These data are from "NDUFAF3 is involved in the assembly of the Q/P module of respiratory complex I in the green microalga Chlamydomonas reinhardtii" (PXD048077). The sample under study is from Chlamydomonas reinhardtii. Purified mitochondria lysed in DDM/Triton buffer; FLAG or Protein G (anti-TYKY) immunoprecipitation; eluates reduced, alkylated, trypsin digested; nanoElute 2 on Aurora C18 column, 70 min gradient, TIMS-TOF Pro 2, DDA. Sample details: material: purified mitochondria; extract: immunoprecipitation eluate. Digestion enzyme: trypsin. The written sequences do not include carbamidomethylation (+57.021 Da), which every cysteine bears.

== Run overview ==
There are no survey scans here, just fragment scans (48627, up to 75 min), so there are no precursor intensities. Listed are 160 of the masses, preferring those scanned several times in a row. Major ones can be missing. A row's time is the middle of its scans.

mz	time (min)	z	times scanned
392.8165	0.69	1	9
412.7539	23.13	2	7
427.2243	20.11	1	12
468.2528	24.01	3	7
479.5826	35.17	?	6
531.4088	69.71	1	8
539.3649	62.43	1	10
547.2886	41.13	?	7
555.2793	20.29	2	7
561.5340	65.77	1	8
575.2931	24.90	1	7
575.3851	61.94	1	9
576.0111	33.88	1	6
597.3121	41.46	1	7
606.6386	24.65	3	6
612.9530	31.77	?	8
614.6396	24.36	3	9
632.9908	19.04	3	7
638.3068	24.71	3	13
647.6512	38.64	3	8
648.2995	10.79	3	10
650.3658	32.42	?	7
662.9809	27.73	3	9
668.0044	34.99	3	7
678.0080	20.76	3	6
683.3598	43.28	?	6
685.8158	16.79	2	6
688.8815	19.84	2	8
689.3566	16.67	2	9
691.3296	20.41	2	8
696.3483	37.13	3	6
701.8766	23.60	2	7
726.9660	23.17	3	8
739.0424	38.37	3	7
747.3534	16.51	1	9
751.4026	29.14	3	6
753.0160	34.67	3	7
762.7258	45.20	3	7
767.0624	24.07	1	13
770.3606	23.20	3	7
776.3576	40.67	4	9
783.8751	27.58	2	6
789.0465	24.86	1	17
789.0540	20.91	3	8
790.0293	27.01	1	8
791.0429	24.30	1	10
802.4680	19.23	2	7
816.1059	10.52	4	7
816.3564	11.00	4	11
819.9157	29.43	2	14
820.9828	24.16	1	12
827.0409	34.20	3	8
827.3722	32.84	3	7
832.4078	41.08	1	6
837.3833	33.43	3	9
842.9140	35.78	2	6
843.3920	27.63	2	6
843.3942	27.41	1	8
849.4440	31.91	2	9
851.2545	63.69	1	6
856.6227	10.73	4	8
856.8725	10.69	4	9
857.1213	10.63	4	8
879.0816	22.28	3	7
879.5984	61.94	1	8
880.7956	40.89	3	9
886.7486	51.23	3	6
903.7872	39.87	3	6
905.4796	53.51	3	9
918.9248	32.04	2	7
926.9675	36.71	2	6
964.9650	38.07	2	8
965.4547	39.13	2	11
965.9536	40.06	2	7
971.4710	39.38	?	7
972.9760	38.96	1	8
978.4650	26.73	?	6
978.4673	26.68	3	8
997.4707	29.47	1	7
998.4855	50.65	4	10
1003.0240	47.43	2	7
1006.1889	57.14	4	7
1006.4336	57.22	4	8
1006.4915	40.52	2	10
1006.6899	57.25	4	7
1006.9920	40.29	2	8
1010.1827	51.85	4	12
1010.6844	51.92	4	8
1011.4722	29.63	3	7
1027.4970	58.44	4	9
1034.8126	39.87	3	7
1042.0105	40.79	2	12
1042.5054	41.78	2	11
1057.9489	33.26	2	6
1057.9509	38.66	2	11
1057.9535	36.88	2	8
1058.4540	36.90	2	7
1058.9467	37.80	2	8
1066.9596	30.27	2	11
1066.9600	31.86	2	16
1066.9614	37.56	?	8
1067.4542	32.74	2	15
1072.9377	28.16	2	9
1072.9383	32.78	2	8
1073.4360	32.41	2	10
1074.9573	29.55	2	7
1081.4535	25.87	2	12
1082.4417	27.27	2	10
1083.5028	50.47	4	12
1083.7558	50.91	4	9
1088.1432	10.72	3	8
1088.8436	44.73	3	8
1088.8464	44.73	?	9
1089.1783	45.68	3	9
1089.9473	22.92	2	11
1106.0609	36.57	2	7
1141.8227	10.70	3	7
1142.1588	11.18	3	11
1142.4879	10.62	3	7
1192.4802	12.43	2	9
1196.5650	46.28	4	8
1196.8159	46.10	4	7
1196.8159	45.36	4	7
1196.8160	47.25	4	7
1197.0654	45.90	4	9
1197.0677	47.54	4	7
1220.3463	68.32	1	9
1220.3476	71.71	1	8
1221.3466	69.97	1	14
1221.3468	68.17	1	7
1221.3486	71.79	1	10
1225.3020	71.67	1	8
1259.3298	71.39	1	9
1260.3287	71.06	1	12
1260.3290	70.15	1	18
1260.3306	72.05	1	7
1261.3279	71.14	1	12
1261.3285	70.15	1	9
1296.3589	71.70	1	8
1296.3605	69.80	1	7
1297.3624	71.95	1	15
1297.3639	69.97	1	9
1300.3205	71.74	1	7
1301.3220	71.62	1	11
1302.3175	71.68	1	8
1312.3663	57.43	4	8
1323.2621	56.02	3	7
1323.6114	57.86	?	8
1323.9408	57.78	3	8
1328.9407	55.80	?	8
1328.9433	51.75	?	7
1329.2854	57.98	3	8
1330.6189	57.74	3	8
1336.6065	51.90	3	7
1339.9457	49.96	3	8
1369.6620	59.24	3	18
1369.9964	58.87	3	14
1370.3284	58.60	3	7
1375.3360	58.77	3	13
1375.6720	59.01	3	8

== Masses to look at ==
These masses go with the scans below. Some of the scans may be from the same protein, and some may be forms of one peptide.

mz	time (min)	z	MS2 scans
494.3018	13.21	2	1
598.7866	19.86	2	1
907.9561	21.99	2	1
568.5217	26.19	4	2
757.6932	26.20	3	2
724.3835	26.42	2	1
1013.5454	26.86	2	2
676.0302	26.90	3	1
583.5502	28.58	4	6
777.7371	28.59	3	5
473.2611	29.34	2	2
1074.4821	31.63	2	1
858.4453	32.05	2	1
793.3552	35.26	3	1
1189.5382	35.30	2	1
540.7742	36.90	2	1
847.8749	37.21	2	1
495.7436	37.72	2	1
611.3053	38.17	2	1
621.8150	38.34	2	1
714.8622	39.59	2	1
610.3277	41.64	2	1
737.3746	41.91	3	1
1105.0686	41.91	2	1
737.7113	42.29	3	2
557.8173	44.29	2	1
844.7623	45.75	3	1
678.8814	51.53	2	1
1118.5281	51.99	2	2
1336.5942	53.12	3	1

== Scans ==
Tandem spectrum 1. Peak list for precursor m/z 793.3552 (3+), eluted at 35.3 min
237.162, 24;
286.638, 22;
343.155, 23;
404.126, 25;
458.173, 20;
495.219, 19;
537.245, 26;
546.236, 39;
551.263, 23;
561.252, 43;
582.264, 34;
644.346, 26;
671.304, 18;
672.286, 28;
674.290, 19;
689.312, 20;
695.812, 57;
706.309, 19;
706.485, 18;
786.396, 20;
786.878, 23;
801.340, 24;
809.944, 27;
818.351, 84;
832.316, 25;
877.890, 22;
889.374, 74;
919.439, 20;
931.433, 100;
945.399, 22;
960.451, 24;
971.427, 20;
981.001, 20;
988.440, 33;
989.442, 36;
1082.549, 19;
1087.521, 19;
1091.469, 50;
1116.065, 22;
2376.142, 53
Ranked matches:
1. ICDQVSDAVLDACLEQDPDSK - 90%
Source protein: S-adenosylmethionine synthase (METM, A8HYU5)
Assigned peaks: 404.126 -> internal CDQ, 546.236 -> y9++, 561.252 -> y5, 671.304 -> y6-H2O, 672.286 -> y6-NH3, 689.312 -> y6, 695.812 -> y12++, 889.374 -> b8, 931.433 -> y8, 960.451 -> a9, 988.440 -> b9, 989.442 -> b9 isotope, 1091.469 -> y9

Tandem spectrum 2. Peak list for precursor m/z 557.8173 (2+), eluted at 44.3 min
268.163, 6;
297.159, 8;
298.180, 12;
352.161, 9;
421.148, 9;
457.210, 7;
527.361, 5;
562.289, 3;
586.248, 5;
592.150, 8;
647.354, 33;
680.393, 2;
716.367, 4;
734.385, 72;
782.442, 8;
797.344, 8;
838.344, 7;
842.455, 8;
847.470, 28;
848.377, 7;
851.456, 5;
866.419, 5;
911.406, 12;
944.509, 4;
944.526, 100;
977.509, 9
Ranked matches:
1. GLPISPLFDR - 45%
2. GIPISPLFDR - 45%
Mass alone cannot separate the I and L versions.
Source protein: PDEase domain-containing protein (CHLRE_02g114100v5, A0A2K3E354)
Assigned peaks for the leading candidate: 268.163 -> b3, 647.354 -> y5, 734.385 -> y6, 847.470 -> y7, 944.526 -> y8

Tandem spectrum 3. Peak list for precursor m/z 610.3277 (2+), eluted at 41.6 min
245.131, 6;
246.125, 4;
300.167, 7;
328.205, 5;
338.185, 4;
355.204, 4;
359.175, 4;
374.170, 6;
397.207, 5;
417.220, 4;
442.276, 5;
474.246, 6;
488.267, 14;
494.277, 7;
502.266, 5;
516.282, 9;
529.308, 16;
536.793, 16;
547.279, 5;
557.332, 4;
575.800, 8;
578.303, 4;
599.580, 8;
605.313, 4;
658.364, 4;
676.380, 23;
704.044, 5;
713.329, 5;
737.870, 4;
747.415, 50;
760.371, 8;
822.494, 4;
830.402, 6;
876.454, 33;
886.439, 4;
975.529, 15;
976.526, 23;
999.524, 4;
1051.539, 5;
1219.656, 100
Ranked matches:
1. FPVEAFSPLGR - 99%
Source protein: Small ribosomal subunit protein uS3 C-terminal domain-containing protein (CHLRE_11g467702v5, A0A2K3D7R0)
Assigned peaks: 245.131 -> b2, 397.207 -> internal PVEA, 442.276 -> y4, 488.267 -> y9++, 529.308 -> y5, 536.793 -> y10++, 658.364 -> y6-H2O, 676.380 -> y6, 747.415 -> y7, 760.371 -> b7-H2O, 876.454 -> y8, 975.529 -> y9

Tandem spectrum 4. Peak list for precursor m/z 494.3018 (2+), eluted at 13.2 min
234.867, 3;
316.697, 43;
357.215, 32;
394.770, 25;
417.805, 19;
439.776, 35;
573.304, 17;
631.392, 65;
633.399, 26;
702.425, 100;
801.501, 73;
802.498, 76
Ranked matches:
1. SVVASGLAKR - 90%
Source protein: S-adenosylmethionine synthase (METM, A8HYU5)
Assigned peaks: 357.215 -> b4, 631.392 -> y6, 702.425 -> y7, 801.501 -> y8

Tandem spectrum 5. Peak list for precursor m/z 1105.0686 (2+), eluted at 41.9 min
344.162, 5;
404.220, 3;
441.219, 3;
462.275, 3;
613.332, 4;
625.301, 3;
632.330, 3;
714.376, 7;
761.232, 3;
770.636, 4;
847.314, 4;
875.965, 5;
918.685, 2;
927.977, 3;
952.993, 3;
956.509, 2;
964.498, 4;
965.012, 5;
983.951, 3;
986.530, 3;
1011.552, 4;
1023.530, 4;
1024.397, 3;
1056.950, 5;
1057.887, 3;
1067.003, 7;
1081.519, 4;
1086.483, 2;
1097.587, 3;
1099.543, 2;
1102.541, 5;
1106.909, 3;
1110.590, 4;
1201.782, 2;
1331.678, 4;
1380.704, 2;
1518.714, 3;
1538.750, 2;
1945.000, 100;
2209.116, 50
Ranked matches:
1. YTPPGPLTSANPLADPELEAR - 90%
Source protein: Large ribosomal subunit protein mL45 (CHLRE_02g117300v5, A8I2I8)
Assigned peaks: 344.162 -> b3-H2O, 441.219 -> b4-H2O, 462.275 -> internal PPGPL, 714.376 -> y6, 875.965 -> y17++, 964.498 -> y19-NH3++, 1023.530 -> y20++, 1081.519 -> b11-H2O, 1099.543 -> b11, 1110.590 -> y10, 1380.704 -> b14, 1945.000 -> y19, 2209.116 -> precursor

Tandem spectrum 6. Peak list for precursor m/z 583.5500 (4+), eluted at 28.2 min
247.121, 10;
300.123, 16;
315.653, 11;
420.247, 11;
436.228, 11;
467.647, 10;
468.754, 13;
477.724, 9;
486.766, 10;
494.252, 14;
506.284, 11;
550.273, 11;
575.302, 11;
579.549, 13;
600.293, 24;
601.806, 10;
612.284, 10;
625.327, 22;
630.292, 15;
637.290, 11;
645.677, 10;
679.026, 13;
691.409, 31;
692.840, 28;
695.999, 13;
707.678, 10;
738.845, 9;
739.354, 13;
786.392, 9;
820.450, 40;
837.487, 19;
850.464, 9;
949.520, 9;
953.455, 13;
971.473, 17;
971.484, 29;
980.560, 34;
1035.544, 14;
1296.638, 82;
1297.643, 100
Ranked matches:
1. VLVHIEEQSPDIGQGVHGMGTK - 90%
Source protein: S-adenosylmethionine synthase (METM, A8HYU5)
Assigned peaks: 247.121 -> y5++, 315.653 -> y6++, 436.228 -> y4, 477.724 -> y10-NH3++, 600.293 -> y12++, 612.284 -> y6-H2O, 630.292 -> y6, 691.409 -> b6, 786.392 -> y8, 820.450 -> b7, 953.455 -> y10-H2O, 971.473 -> y10, 1035.544 -> b9, 1296.638 -> y13, 1297.643 -> y13 isotope

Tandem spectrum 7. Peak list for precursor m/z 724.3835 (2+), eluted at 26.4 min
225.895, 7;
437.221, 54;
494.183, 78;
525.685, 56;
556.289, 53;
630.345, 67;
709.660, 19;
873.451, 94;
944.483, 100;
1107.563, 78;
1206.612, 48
Ranked matches:
1. QLVYAAGDQVEVR - 90%
Source protein: Uncharacterized protein (CHLRE_10g424550v5, A8ICA5)
Assigned peaks: 437.221 -> y8++, 630.345 -> y5, 873.451 -> y8, 944.483 -> y9, 1107.563 -> y10, 1206.612 -> y11

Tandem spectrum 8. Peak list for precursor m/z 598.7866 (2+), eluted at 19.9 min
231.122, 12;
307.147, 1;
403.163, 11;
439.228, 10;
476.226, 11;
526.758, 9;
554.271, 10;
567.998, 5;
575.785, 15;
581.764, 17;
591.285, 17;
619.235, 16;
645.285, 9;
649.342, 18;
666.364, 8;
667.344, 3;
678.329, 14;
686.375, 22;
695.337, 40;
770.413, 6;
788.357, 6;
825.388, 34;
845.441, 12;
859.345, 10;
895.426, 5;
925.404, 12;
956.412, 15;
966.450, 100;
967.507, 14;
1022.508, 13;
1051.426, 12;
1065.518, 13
Ranked matches:
1. MVAAEEEYVR - 90%
Source protein: Uncharacterized protein (CHLRE_10g444800v5, A8IHW6)
Assigned peaks: 695.337 -> y5, 895.426 -> y7, 966.450 -> y8, 1065.518 -> y9

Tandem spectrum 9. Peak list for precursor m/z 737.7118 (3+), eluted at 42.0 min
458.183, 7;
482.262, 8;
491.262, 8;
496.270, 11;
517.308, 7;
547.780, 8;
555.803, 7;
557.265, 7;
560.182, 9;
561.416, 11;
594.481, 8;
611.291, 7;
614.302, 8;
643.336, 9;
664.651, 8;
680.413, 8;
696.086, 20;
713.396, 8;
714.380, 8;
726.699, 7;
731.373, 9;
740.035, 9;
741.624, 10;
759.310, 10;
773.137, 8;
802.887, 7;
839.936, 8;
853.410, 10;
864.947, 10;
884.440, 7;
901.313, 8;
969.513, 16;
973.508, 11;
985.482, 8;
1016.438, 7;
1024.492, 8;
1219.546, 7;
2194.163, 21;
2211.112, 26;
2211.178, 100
Ranked matches:
1. YTPPGPLTSANPLADPELEAR with an M+2 precursor - 50%
2. YTPPGPLTSAN[+0.9840]PLADPELEAR with an M+1 precursor - 5%
3. none of these - 45%
The 1 Da shift has two readings: isotope or deamidation.
Source protein: Large ribosomal subunit protein mL45 (CHLRE_02g117300v5, A8I2I8), if the peptide is right
Assigned peaks for the leading candidate: 555.803 -> y10++, 714.380 -> y6, 731.373 -> precursor-NH3+++, 985.482 -> b10

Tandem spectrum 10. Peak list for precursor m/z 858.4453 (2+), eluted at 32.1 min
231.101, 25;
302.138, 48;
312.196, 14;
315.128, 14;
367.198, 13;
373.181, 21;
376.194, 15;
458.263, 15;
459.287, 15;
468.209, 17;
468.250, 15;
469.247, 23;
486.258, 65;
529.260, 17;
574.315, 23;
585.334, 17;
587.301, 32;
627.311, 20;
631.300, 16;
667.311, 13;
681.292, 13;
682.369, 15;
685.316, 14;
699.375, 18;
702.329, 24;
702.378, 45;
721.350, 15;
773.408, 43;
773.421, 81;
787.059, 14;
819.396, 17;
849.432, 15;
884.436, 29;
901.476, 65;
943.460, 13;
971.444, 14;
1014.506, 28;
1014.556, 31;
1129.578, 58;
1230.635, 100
Ranked matches:
1. TEAALTDLQAGADAQLK - 99%
Source protein: Uncharacterized protein (CHLRE_10g444800v5, A8IHW6)
Assigned peaks: 231.101 -> b2, 302.138 -> b3, 315.128 -> internal DAQ, 458.263 -> a5, 459.287 -> y4, 468.250 -> b5-H2O, 486.258 -> b5, 574.315 -> y5, 587.301 -> b6, 699.375 -> y14-NH3++, 702.329 -> b7, 702.378 -> y7, 773.421 -> y8, 849.432 -> precursor-H2O++, 884.436 -> y9-NH3, 901.476 -> y9, 943.460 -> b9, 1014.506 -> b10, 1014.556 -> y10, 1129.578 -> y11, 1230.635 -> y12

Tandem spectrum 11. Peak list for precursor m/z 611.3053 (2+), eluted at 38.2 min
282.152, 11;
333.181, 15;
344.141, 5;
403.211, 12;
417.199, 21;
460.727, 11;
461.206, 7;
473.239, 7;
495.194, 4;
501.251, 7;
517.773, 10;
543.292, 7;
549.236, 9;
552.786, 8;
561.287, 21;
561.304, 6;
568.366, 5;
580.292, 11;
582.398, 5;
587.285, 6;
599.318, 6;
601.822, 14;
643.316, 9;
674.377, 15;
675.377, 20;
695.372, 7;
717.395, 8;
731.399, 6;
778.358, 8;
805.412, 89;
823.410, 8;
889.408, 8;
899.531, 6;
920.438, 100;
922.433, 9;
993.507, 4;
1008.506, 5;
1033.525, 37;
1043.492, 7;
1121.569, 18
Ranked matches:
1. TSLDMLDLDAK - 99%
Source protein: Uncharacterized protein (CHLRE_10g424550v5, A8ICA5)
Assigned peaks: 333.181 -> y3, 403.211 -> y7++, 417.199 -> b4, 460.727 -> y8++, 561.287 -> y5, 643.316 -> b6-H2O, 674.377 -> y6, 805.412 -> y7, 920.438 -> y8, 1033.525 -> y9

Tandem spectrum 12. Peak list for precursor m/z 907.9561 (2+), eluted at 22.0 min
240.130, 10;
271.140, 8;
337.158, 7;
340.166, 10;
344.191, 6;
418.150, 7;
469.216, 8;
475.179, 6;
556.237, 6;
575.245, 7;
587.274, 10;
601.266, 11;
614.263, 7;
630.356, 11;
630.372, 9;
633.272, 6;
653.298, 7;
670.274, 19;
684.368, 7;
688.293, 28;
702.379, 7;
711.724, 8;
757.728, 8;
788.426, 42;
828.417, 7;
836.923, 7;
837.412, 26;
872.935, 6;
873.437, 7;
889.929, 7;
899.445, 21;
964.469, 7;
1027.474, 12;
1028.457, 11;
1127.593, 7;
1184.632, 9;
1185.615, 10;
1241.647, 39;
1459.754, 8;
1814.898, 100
Ranked matches:
1. AAAGSSEGGPELSATGTVPR - 90%
Source protein: Uncharacterized protein (CHLRE_14g624900v5, A8IUF4)
Assigned peaks: 271.140 -> b4, 340.166 -> b5-H2O, 556.237 -> b7-H2O, 630.356 -> y6, 670.274 -> b9-H2O, 684.368 -> y7-NH3, 688.293 -> b9, 788.426 -> y8, 836.923 -> y18++, 899.445 -> precursor-NH3++, 1027.474 -> b12, 1127.593 -> y11, 1184.632 -> y12, 1241.647 -> y13, 1814.898 -> precursor

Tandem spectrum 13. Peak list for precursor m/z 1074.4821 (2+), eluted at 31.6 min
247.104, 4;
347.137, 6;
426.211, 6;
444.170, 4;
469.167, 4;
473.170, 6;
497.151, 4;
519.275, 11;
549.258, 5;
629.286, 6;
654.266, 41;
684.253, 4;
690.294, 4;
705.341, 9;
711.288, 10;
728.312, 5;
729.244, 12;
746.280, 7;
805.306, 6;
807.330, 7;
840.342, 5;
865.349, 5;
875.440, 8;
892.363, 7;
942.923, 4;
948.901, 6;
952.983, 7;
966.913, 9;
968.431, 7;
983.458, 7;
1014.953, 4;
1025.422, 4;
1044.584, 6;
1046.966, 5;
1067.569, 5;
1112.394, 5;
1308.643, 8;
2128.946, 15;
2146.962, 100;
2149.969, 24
Ranked matches: none found

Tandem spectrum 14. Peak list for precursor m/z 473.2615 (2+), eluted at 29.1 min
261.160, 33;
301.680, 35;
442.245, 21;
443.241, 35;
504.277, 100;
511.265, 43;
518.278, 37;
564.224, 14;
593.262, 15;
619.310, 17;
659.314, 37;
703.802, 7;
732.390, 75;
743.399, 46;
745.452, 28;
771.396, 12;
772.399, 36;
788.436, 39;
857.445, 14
Ranked matches: unassigned

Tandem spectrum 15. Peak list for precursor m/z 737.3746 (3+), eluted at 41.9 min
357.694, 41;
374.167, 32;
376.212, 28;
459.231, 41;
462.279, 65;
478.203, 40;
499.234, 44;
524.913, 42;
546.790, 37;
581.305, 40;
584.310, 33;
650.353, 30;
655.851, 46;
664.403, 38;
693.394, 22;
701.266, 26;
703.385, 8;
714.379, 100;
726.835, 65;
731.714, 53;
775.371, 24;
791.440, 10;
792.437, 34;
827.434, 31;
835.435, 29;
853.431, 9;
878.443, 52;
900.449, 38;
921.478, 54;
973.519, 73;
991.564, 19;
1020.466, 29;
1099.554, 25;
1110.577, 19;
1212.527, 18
Ranked matches:
1. YTPPGPLTSANPLADPELEAR with an M+1 precursor - 75%
2. YTPPGPLTSAN[+0.9840]PLADPELEAR - 10%
3. none of these - 15%
The 1 Da shift has two readings: isotope or deamidation.
Source protein: Large ribosomal subunit protein mL45 (CHLRE_02g117300v5, A8I2I8)
Assigned peaks for the leading candidate: 357.694 -> y6++, 374.167 -> internal TSAN, 459.231 -> b4, 546.790 -> y10-H2O++, 584.310 -> internal PLTSAN, 714.379 -> y6, 827.434 -> b8, 900.449 -> y8, 1099.554 -> b11, 1110.577 -> y10

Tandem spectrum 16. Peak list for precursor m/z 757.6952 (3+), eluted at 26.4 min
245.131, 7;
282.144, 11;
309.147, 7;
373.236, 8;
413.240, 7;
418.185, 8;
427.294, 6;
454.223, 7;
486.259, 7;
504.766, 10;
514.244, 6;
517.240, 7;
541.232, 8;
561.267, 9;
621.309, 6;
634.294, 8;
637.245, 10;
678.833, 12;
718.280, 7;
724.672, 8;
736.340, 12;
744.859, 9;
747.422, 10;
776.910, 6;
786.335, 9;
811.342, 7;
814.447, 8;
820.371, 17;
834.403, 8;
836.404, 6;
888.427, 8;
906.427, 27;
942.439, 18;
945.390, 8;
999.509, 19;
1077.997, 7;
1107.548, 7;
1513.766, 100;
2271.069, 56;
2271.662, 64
Ranked matches:
1. VCKEIGFTSEDVGLDADKCK - 90%
Source protein: S-adenosylmethionine synthase (METM, A8HYU5)
Assigned peaks: 517.240 -> b4, 621.309 -> y5, 724.672 -> y19+++, 736.340 -> y6, 834.403 -> b7, 888.427 -> y8-H2O, 906.427 -> y8, 942.439 -> y17++, 1077.997 -> y19-NH3++, 2271.069 -> precursor

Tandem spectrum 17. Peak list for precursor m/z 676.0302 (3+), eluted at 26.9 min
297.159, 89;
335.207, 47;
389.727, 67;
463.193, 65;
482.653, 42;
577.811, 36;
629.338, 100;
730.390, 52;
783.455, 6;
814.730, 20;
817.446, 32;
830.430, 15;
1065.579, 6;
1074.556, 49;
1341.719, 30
Ranked matches:
1. GAPAPPPPPVASSAVTANPATR - 60%
2. none of these - 40%
Source protein: Small ribosomal subunit protein uS3 C-terminal domain-containing protein (CHLRE_11g467702v5, A0A2K3D7R0), if the peptide is right
Assigned peaks: 297.159 -> b4, 629.338 -> y6, 730.390 -> y7, 1074.556 -> y11, 1341.719 -> y14

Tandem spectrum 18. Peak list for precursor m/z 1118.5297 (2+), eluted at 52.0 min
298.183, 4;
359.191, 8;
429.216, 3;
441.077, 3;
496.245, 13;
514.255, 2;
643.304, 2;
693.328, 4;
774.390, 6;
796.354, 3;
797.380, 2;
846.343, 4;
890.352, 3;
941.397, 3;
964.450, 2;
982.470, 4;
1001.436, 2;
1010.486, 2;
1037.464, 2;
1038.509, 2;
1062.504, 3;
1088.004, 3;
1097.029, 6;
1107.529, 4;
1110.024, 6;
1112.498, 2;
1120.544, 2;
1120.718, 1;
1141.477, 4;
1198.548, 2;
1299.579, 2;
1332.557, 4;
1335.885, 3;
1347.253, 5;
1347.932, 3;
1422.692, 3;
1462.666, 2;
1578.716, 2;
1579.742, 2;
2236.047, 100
Ranked matches:
1. [+42.0106]-AALESFLYTSESVNEGHPDK - 90%
Source protein: S-adenosylmethionine synthase (METM, A8HYU5)
Assigned peaks: 359.191 -> y3, 496.245 -> y4, 514.255 -> b5, 643.304 -> b6-H2O, 774.390 -> b7, 796.354 -> y7, 964.450 -> y9-H2O, 982.470 -> y9, 1038.509 -> b9, 1107.529 -> b10-H2O, 1110.024 -> precursor-NH3++, 1198.548 -> y11, 1299.579 -> y12, 1422.692 -> b13-H2O, 1462.666 -> y13, 2236.047 -> precursor

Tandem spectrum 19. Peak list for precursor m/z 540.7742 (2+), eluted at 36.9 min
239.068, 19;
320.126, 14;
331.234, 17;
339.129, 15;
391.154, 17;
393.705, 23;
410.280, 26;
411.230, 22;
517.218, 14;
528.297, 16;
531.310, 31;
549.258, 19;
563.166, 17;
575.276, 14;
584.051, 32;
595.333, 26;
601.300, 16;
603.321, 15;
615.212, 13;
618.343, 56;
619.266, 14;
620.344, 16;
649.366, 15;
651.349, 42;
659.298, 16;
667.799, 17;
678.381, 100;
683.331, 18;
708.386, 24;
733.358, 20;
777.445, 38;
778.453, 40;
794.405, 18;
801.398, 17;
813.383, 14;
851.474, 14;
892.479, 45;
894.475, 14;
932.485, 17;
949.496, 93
Ranked matches:
1. MGDVFAEIAK - 99%
Source protein: Uncharacterized protein (CHLRE_03g161550v5, A8IFZ1)
Assigned peaks: 331.234 -> y3, 531.310 -> y5, 678.381 -> y6, 777.445 -> y7, 892.479 -> y8, 932.485 -> y9-NH3, 949.496 -> y9

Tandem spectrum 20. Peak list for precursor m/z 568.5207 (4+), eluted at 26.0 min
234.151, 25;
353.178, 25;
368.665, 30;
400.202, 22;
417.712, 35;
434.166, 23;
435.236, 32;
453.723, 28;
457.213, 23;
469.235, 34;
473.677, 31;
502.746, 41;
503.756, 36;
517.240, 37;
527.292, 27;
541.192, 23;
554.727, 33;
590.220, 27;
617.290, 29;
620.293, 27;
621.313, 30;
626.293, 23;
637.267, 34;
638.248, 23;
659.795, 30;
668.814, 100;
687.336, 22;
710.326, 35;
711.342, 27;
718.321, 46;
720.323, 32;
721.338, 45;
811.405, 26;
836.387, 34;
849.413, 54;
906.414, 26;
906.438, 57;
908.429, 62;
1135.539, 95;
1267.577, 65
Same neutral mass as scan 16, in a different charge state and at about the same time. The peaks in common include scan 16's b4, y5 and y8.
Ranked matches:
1. VCKEIGFTSEDVGLDADKCK - 90%
Source protein: S-adenosylmethionine synthase (METM, A8HYU5)
Assigned peaks: 368.665 -> y6++, 417.712 -> b7++, 435.236 -> y3, 453.723 -> y8++, 502.746 -> b9-H2O++, 517.240 -> b4, 621.313 -> y5, 659.795 -> y12-H2O++, 668.814 -> y12++, 687.336 -> b6, 710.326 -> y13-H2O++, 718.321 -> y6-H2O, 849.413 -> y7, 906.438 -> y8

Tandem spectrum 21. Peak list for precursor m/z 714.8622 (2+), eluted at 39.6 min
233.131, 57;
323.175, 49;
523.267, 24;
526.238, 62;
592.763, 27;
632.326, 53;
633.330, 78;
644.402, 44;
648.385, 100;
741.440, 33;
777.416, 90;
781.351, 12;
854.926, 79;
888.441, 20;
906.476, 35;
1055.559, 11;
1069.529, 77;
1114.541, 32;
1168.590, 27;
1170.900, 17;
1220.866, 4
Ranked matches: no peptide assigned

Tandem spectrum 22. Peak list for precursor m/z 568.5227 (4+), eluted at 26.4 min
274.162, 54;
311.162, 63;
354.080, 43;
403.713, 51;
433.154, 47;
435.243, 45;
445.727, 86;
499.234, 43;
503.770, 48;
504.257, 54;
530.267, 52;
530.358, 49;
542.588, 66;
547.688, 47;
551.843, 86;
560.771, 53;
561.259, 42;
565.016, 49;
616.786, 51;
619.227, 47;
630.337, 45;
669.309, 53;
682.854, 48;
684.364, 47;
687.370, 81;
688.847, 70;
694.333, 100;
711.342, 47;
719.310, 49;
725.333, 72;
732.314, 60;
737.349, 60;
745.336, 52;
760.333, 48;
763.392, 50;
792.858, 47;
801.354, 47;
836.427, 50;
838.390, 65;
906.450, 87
Ranked matches:
1. VCKEIGFTSEDVGLDADKCK - 90%
Source protein: S-adenosylmethionine synthase (METM, A8HYU5)
Assigned peaks: 311.162 -> y5++, 435.243 -> y3, 499.234 -> b4-H2O, 560.771 -> y10++, 616.786 -> y11-NH3++, 630.337 -> b5, 687.370 -> b6, 719.310 -> y6-NH3, 792.858 -> y14++, 906.450 -> y8

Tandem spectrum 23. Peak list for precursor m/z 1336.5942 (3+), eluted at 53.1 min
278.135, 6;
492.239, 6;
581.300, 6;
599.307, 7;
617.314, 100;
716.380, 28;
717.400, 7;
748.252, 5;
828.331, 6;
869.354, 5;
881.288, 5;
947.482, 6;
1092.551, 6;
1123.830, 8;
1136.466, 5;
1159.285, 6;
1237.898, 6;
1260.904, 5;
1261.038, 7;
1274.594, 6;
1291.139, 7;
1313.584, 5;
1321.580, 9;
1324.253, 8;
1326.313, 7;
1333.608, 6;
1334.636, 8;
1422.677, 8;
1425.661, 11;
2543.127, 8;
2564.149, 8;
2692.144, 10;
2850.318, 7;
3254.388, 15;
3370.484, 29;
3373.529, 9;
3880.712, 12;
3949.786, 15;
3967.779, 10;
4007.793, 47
Ranked matches: no confident match

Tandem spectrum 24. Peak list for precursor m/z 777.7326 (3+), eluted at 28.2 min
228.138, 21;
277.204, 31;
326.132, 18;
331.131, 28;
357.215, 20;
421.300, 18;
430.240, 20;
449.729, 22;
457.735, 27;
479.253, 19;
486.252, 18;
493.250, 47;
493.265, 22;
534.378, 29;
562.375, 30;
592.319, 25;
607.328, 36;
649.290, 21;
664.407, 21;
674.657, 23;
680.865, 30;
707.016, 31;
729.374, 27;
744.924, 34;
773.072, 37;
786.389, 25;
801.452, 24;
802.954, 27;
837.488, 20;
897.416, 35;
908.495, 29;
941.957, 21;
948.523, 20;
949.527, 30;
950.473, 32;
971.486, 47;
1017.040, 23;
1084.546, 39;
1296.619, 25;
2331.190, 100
The same neutral mass as scan 6, at another charge and at about the same time. Shared peaks include scan 6's y8, y10 and y13.
Ranked matches:
1. VLVHIEEQSPDIGQGVHGMGTK - 90%
Source protein: S-adenosylmethionine synthase (METM, A8HYU5)
Assigned peaks: 326.132 -> internal HGM, 457.735 -> y9++, 486.252 -> y10++, 493.250 -> y5, 534.378 -> a5, 562.375 -> b5, 680.865 -> b12++, 707.016 -> y20+++, 729.374 -> y7, 786.389 -> y8, 897.416 -> y9-NH3, 941.957 -> y18++, 948.523 -> b8, 971.486 -> y10, 1084.546 -> y11, 1296.619 -> y13, 2331.190 -> precursor

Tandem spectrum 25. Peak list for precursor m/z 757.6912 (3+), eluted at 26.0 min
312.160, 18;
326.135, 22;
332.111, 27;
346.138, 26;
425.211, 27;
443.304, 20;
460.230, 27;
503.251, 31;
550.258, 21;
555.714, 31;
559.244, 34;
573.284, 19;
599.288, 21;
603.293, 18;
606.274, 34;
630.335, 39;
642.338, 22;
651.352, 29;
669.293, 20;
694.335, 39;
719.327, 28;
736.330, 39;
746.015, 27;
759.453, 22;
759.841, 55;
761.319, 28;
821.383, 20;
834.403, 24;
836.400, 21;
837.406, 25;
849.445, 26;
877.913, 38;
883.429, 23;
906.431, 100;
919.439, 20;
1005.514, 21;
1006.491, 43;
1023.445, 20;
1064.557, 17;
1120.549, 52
The same precursor as scan 16 and at about the same time. Recurring here: that scan's b7, y6 and y8.
Ranked matches:
1. VCKEIGFTSEDVGLDADKCK - 99%
Source protein: S-adenosylmethionine synthase (METM, A8HYU5)
Assigned peaks: 332.111 -> internal SED, 425.211 -> y7++, 503.251 -> y9++, 550.258 -> y4, 603.293 -> y5-H2O, 630.335 -> b5, 719.327 -> y13++, 736.330 -> y6, 821.383 -> y15++, 834.403 -> b7, 877.913 -> y16++, 906.431 -> y8, 1005.514 -> y9, 1006.491 -> y18++, 1120.549 -> y10

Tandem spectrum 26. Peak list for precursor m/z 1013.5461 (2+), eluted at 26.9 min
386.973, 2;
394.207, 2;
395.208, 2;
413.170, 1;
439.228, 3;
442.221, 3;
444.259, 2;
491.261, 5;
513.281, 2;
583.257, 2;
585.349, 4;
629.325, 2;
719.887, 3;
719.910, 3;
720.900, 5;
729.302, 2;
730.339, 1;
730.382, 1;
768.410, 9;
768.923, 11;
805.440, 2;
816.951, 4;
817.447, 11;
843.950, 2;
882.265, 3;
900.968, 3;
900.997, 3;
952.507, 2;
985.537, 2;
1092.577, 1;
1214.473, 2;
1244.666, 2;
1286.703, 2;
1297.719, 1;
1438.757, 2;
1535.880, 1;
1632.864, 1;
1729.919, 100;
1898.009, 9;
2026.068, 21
Ranked matches:
1. GAPAPPPPPVASSAVTANPATR - 99%
Source protein: Small ribosomal subunit protein uS3 C-terminal domain-containing protein (CHLRE_11g467702v5, A0A2K3D7R0)
Assigned peaks: 394.207 -> b5, 444.259 -> y4, 491.261 -> b6, 629.325 -> y6, 719.887 -> y15++, 730.382 -> y7, 768.410 -> y16++, 816.951 -> y17++, 900.997 -> y19++, 952.507 -> b11, 1244.666 -> y13, 1438.757 -> y15, 1632.864 -> y17, 1729.919 -> y18, 1898.009 -> y20, 2026.068 -> precursor

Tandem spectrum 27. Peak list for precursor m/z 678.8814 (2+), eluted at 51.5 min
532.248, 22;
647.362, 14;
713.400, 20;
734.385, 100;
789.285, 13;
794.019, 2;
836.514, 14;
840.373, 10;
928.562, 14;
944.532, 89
Ranked matches:
1. ELGLPISPLFDR - 45%
2. ELGIPISPLFDR - 45%
Mass alone cannot separate the I and L versions.
Source protein: PDEase domain-containing protein (CHLRE_02g114100v5, A0A2K3E354)
Assigned peaks for the leading candidate: 647.362 -> y5, 734.385 -> y6, 944.532 -> y8

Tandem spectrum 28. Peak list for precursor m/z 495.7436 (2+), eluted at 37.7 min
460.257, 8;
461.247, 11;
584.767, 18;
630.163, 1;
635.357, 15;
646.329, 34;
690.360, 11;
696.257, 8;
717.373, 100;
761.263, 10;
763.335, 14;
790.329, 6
Ranked matches:
1. SWAWGDLR - 90%
Source protein: Small ribosomal subunit protein uS3 C-terminal domain-containing protein (CHLRE_11g467702v5, A0A2K3D7R0)
Assigned peaks: 460.257 -> y4, 646.329 -> y5, 717.373 -> y6

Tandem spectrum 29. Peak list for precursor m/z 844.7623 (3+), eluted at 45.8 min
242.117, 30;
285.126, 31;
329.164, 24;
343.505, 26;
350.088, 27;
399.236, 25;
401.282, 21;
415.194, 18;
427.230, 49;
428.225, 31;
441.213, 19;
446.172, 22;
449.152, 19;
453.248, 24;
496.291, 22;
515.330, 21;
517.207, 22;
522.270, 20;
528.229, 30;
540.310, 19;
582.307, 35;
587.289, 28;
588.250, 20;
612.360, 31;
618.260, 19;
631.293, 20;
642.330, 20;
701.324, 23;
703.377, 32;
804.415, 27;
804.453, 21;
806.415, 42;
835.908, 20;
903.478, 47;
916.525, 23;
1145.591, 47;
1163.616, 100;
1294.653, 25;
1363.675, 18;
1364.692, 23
Ranked matches:
1. AVNAALAAGDMALAEPYVTEQTGLR - 90%
Source protein: Large ribosomal subunit protein mL45 (CHLRE_02g117300v5, A8I2I8)
Assigned peaks: 399.236 -> a5, 427.230 -> b5, 540.310 -> b6, 582.307 -> y10++, 703.377 -> y6, 804.415 -> y7, 903.478 -> y8, 1145.591 -> y10-H2O, 1163.616 -> y10, 1363.675 -> y12

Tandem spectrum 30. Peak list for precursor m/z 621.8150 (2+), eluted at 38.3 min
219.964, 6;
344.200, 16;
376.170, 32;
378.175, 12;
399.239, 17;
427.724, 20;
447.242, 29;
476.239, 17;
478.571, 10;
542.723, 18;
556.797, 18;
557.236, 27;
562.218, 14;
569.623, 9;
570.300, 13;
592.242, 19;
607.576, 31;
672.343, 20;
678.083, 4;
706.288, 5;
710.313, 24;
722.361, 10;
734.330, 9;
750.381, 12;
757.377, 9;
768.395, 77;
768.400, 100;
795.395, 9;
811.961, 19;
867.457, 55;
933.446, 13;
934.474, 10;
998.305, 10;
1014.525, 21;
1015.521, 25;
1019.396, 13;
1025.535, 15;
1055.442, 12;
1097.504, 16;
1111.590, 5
Ranked matches:
1. MPFVPTPYYK - 99%
Source protein: Aminomethyltransferase (CHLRE_03g193750v5, A0A2K3DYI9)
Assigned peaks: 344.200 -> internal PFV, 376.170 -> b3, 570.300 -> y4, 750.381 -> y6-H2O, 768.395 -> y6, 867.457 -> y7, 933.446 -> b8, 1014.525 -> y8, 1015.521 -> y8 isotope, 1111.590 -> y9

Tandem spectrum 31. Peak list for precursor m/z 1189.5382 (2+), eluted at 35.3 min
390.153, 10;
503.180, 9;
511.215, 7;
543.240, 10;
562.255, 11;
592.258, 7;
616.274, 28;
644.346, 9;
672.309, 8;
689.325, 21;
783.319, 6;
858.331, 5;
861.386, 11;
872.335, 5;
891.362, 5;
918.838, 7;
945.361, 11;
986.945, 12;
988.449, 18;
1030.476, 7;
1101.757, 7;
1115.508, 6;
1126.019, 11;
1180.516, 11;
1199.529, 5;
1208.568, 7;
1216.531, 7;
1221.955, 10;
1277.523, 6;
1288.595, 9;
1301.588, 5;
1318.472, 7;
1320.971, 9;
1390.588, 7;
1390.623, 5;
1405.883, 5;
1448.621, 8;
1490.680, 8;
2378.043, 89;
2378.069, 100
Ranked matches:
1. ICDQVSDAVLDACLEQDPDSK - 60%
2. none of these - 40%
Source protein: S-adenosylmethionine synthase (METM, A8HYU5), if the peptide is right
Assigned peaks: 543.240 -> y5-H2O, 616.274 -> b5, 872.335 -> b8-NH3, 986.945 -> y18-NH3++, 988.449 -> b9, 1180.516 -> precursor-H2O++, 1199.529 -> b11-NH3, 1216.531 -> b11, 1277.523 -> y11, 1390.623 -> y12, 2378.043 -> precursor

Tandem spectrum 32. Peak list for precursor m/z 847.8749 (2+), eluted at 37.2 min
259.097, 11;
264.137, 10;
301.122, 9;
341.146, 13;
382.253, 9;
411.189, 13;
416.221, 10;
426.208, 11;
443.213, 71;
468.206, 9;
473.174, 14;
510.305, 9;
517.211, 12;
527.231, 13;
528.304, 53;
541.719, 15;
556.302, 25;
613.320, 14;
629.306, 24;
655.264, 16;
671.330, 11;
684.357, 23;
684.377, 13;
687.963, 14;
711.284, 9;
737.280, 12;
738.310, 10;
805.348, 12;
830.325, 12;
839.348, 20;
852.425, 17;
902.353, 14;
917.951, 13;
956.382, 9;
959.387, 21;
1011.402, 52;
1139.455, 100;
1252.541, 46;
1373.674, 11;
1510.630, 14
Ranked matches:
1. ALEEIGAGDQGHMFGY - 99%
Source protein: S-adenosylmethionine synthase (METM, A8HYU5)
Assigned peaks: 443.213 -> b4, 517.211 -> y4, 528.304 -> a5, 541.719 -> y10++, 556.302 -> b5, 613.320 -> b6, 684.357 -> b7, 711.284 -> y6, 839.348 -> y7, 1011.402 -> y9, 1139.455 -> y11, 1252.541 -> y12, 1510.630 -> y14

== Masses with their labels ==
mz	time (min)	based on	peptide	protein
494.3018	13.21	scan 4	SVVASGLAKR	METM
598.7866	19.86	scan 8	MVAAEEEYVR	Uncharacterized protein (A8IHW6)
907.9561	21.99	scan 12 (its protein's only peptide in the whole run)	AAAGSSEGGPELSATGTVPR	Uncharacterized protein (A8IUF4) (rests on one peptide)
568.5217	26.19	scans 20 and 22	VCKEIGFTSEDVGLDADKCK	METM
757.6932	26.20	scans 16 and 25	VCKEIGFTSEDVGLDADKCK	METM
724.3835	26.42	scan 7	QLVYAAGDQVEVR	Uncharacterized protein (A8ICA5)
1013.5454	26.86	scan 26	GAPAPPPPPVASSAVTANPATR	Small ribosomal subunit protein uS3 C-terminal domain-containing protein (A0A2K3D7R0)
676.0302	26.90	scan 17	GAPAPPPPPVASSAVTANPATR (uncertain)	Small ribosomal subunit protein uS3 C-terminal domain-containing protein (A0A2K3D7R0), if the peptide is right
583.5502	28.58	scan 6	VLVHIEEQSPDIGQGVHGMGTK	METM
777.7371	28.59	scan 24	VLVHIEEQSPDIGQGVHGMGTK	METM
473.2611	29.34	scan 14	not assigned	-
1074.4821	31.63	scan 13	not assigned	-
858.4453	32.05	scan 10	TEAALTDLQAGADAQLK	Uncharacterized protein (A8IHW6)
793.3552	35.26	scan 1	ICDQVSDAVLDACLEQDPDSK	METM
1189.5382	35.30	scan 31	ICDQVSDAVLDACLEQDPDSK (uncertain)	METM, if the peptide is right
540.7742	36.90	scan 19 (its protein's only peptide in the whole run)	MGDVFAEIAK	Uncharacterized protein (A8IFZ1) (rests on one peptide)
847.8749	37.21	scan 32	ALEEIGAGDQGHMFGY	METM
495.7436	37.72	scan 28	SWAWGDLR	Small ribosomal subunit protein uS3 C-terminal domain-containing protein (A0A2K3D7R0)
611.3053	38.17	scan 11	TSLDMLDLDAK	Uncharacterized protein (A8ICA5)
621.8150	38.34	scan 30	MPFVPTPYYK	Aminomethyltransferase (A0A2K3DYI9)
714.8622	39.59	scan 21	not assigned	-
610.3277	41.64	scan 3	FPVEAFSPLGR	Small ribosomal subunit protein uS3 C-terminal domain-containing protein (A0A2K3D7R0)
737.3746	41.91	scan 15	YTPPGPLTSANPLADPELEAR with an M+1 precursor (uncertain)	Large ribosomal subunit protein mL45 (A8I2I8)
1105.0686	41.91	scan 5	YTPPGPLTSANPLADPELEAR	Large ribosomal subunit protein mL45 (A8I2I8)
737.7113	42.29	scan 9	YTPPGPLTSANPLADPELEAR with an M+2 precursor (uncertain)	Large ribosomal subunit protein mL45 (A8I2I8), if the peptide is right
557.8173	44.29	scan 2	GLPISPLFDR (I or L uncertain)	PDEase domain-containing protein (A0A2K3E354)
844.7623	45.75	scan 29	AVNAALAAGDMALAEPYVTEQTGLR	Large ribosomal subunit protein mL45 (A8I2I8)
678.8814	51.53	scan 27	ELGLPISPLFDR (I or L uncertain)	PDEase domain-containing protein (A0A2K3E354)
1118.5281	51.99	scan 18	[+42.0106]-AALESFLYTSESVNEGHPDK	METM
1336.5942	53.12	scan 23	not assigned	-

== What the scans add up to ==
- Scans 1, 4, 6, 16, 18, 20, 22, 24, 25 and 32: 6 peptides of S-adenosylmethionine synthase (METM, A8HYU5). These scans cover residues 2-42, 75-132 and 295-304 of its 390 residues. Scan 31 may belong here too.
- Scans 2 and 27: 2 peptides of PDEase domain-containing protein (CHLRE_02g114100v5, A0A2K3E354). These scans cover residues 1899-1910 of its 1986 residues.
- Scans 3, 26 and 28: 3 peptides of Small ribosomal subunit protein uS3 C-terminal domain-containing protein (CHLRE_11g467702v5, A0A2K3D7R0). These scans cover residues 24-45, 219-226 and 452-462 of its 490 residues. Scan 17 may belong here too.
- Scans 5, 15 and 29: 2 peptides of Large ribosomal subunit protein mL45 (CHLRE_02g117300v5, A8I2I8). These scans cover residues 120-140 and 176-200 of its 311 residues. Scan 9 may belong here too.
- Scans 7 and 11: 2 peptides of Uncharacterized protein (CHLRE_10g424550v5, A8ICA5). These scans cover residues 202-212 and 369-381 of its 418 residues.
- Scans 8 and 10: 2 peptides of Uncharacterized protein (CHLRE_10g444800v5, A8IHW6). These scans cover residues 30-46 and 175-184 of its 259 residues.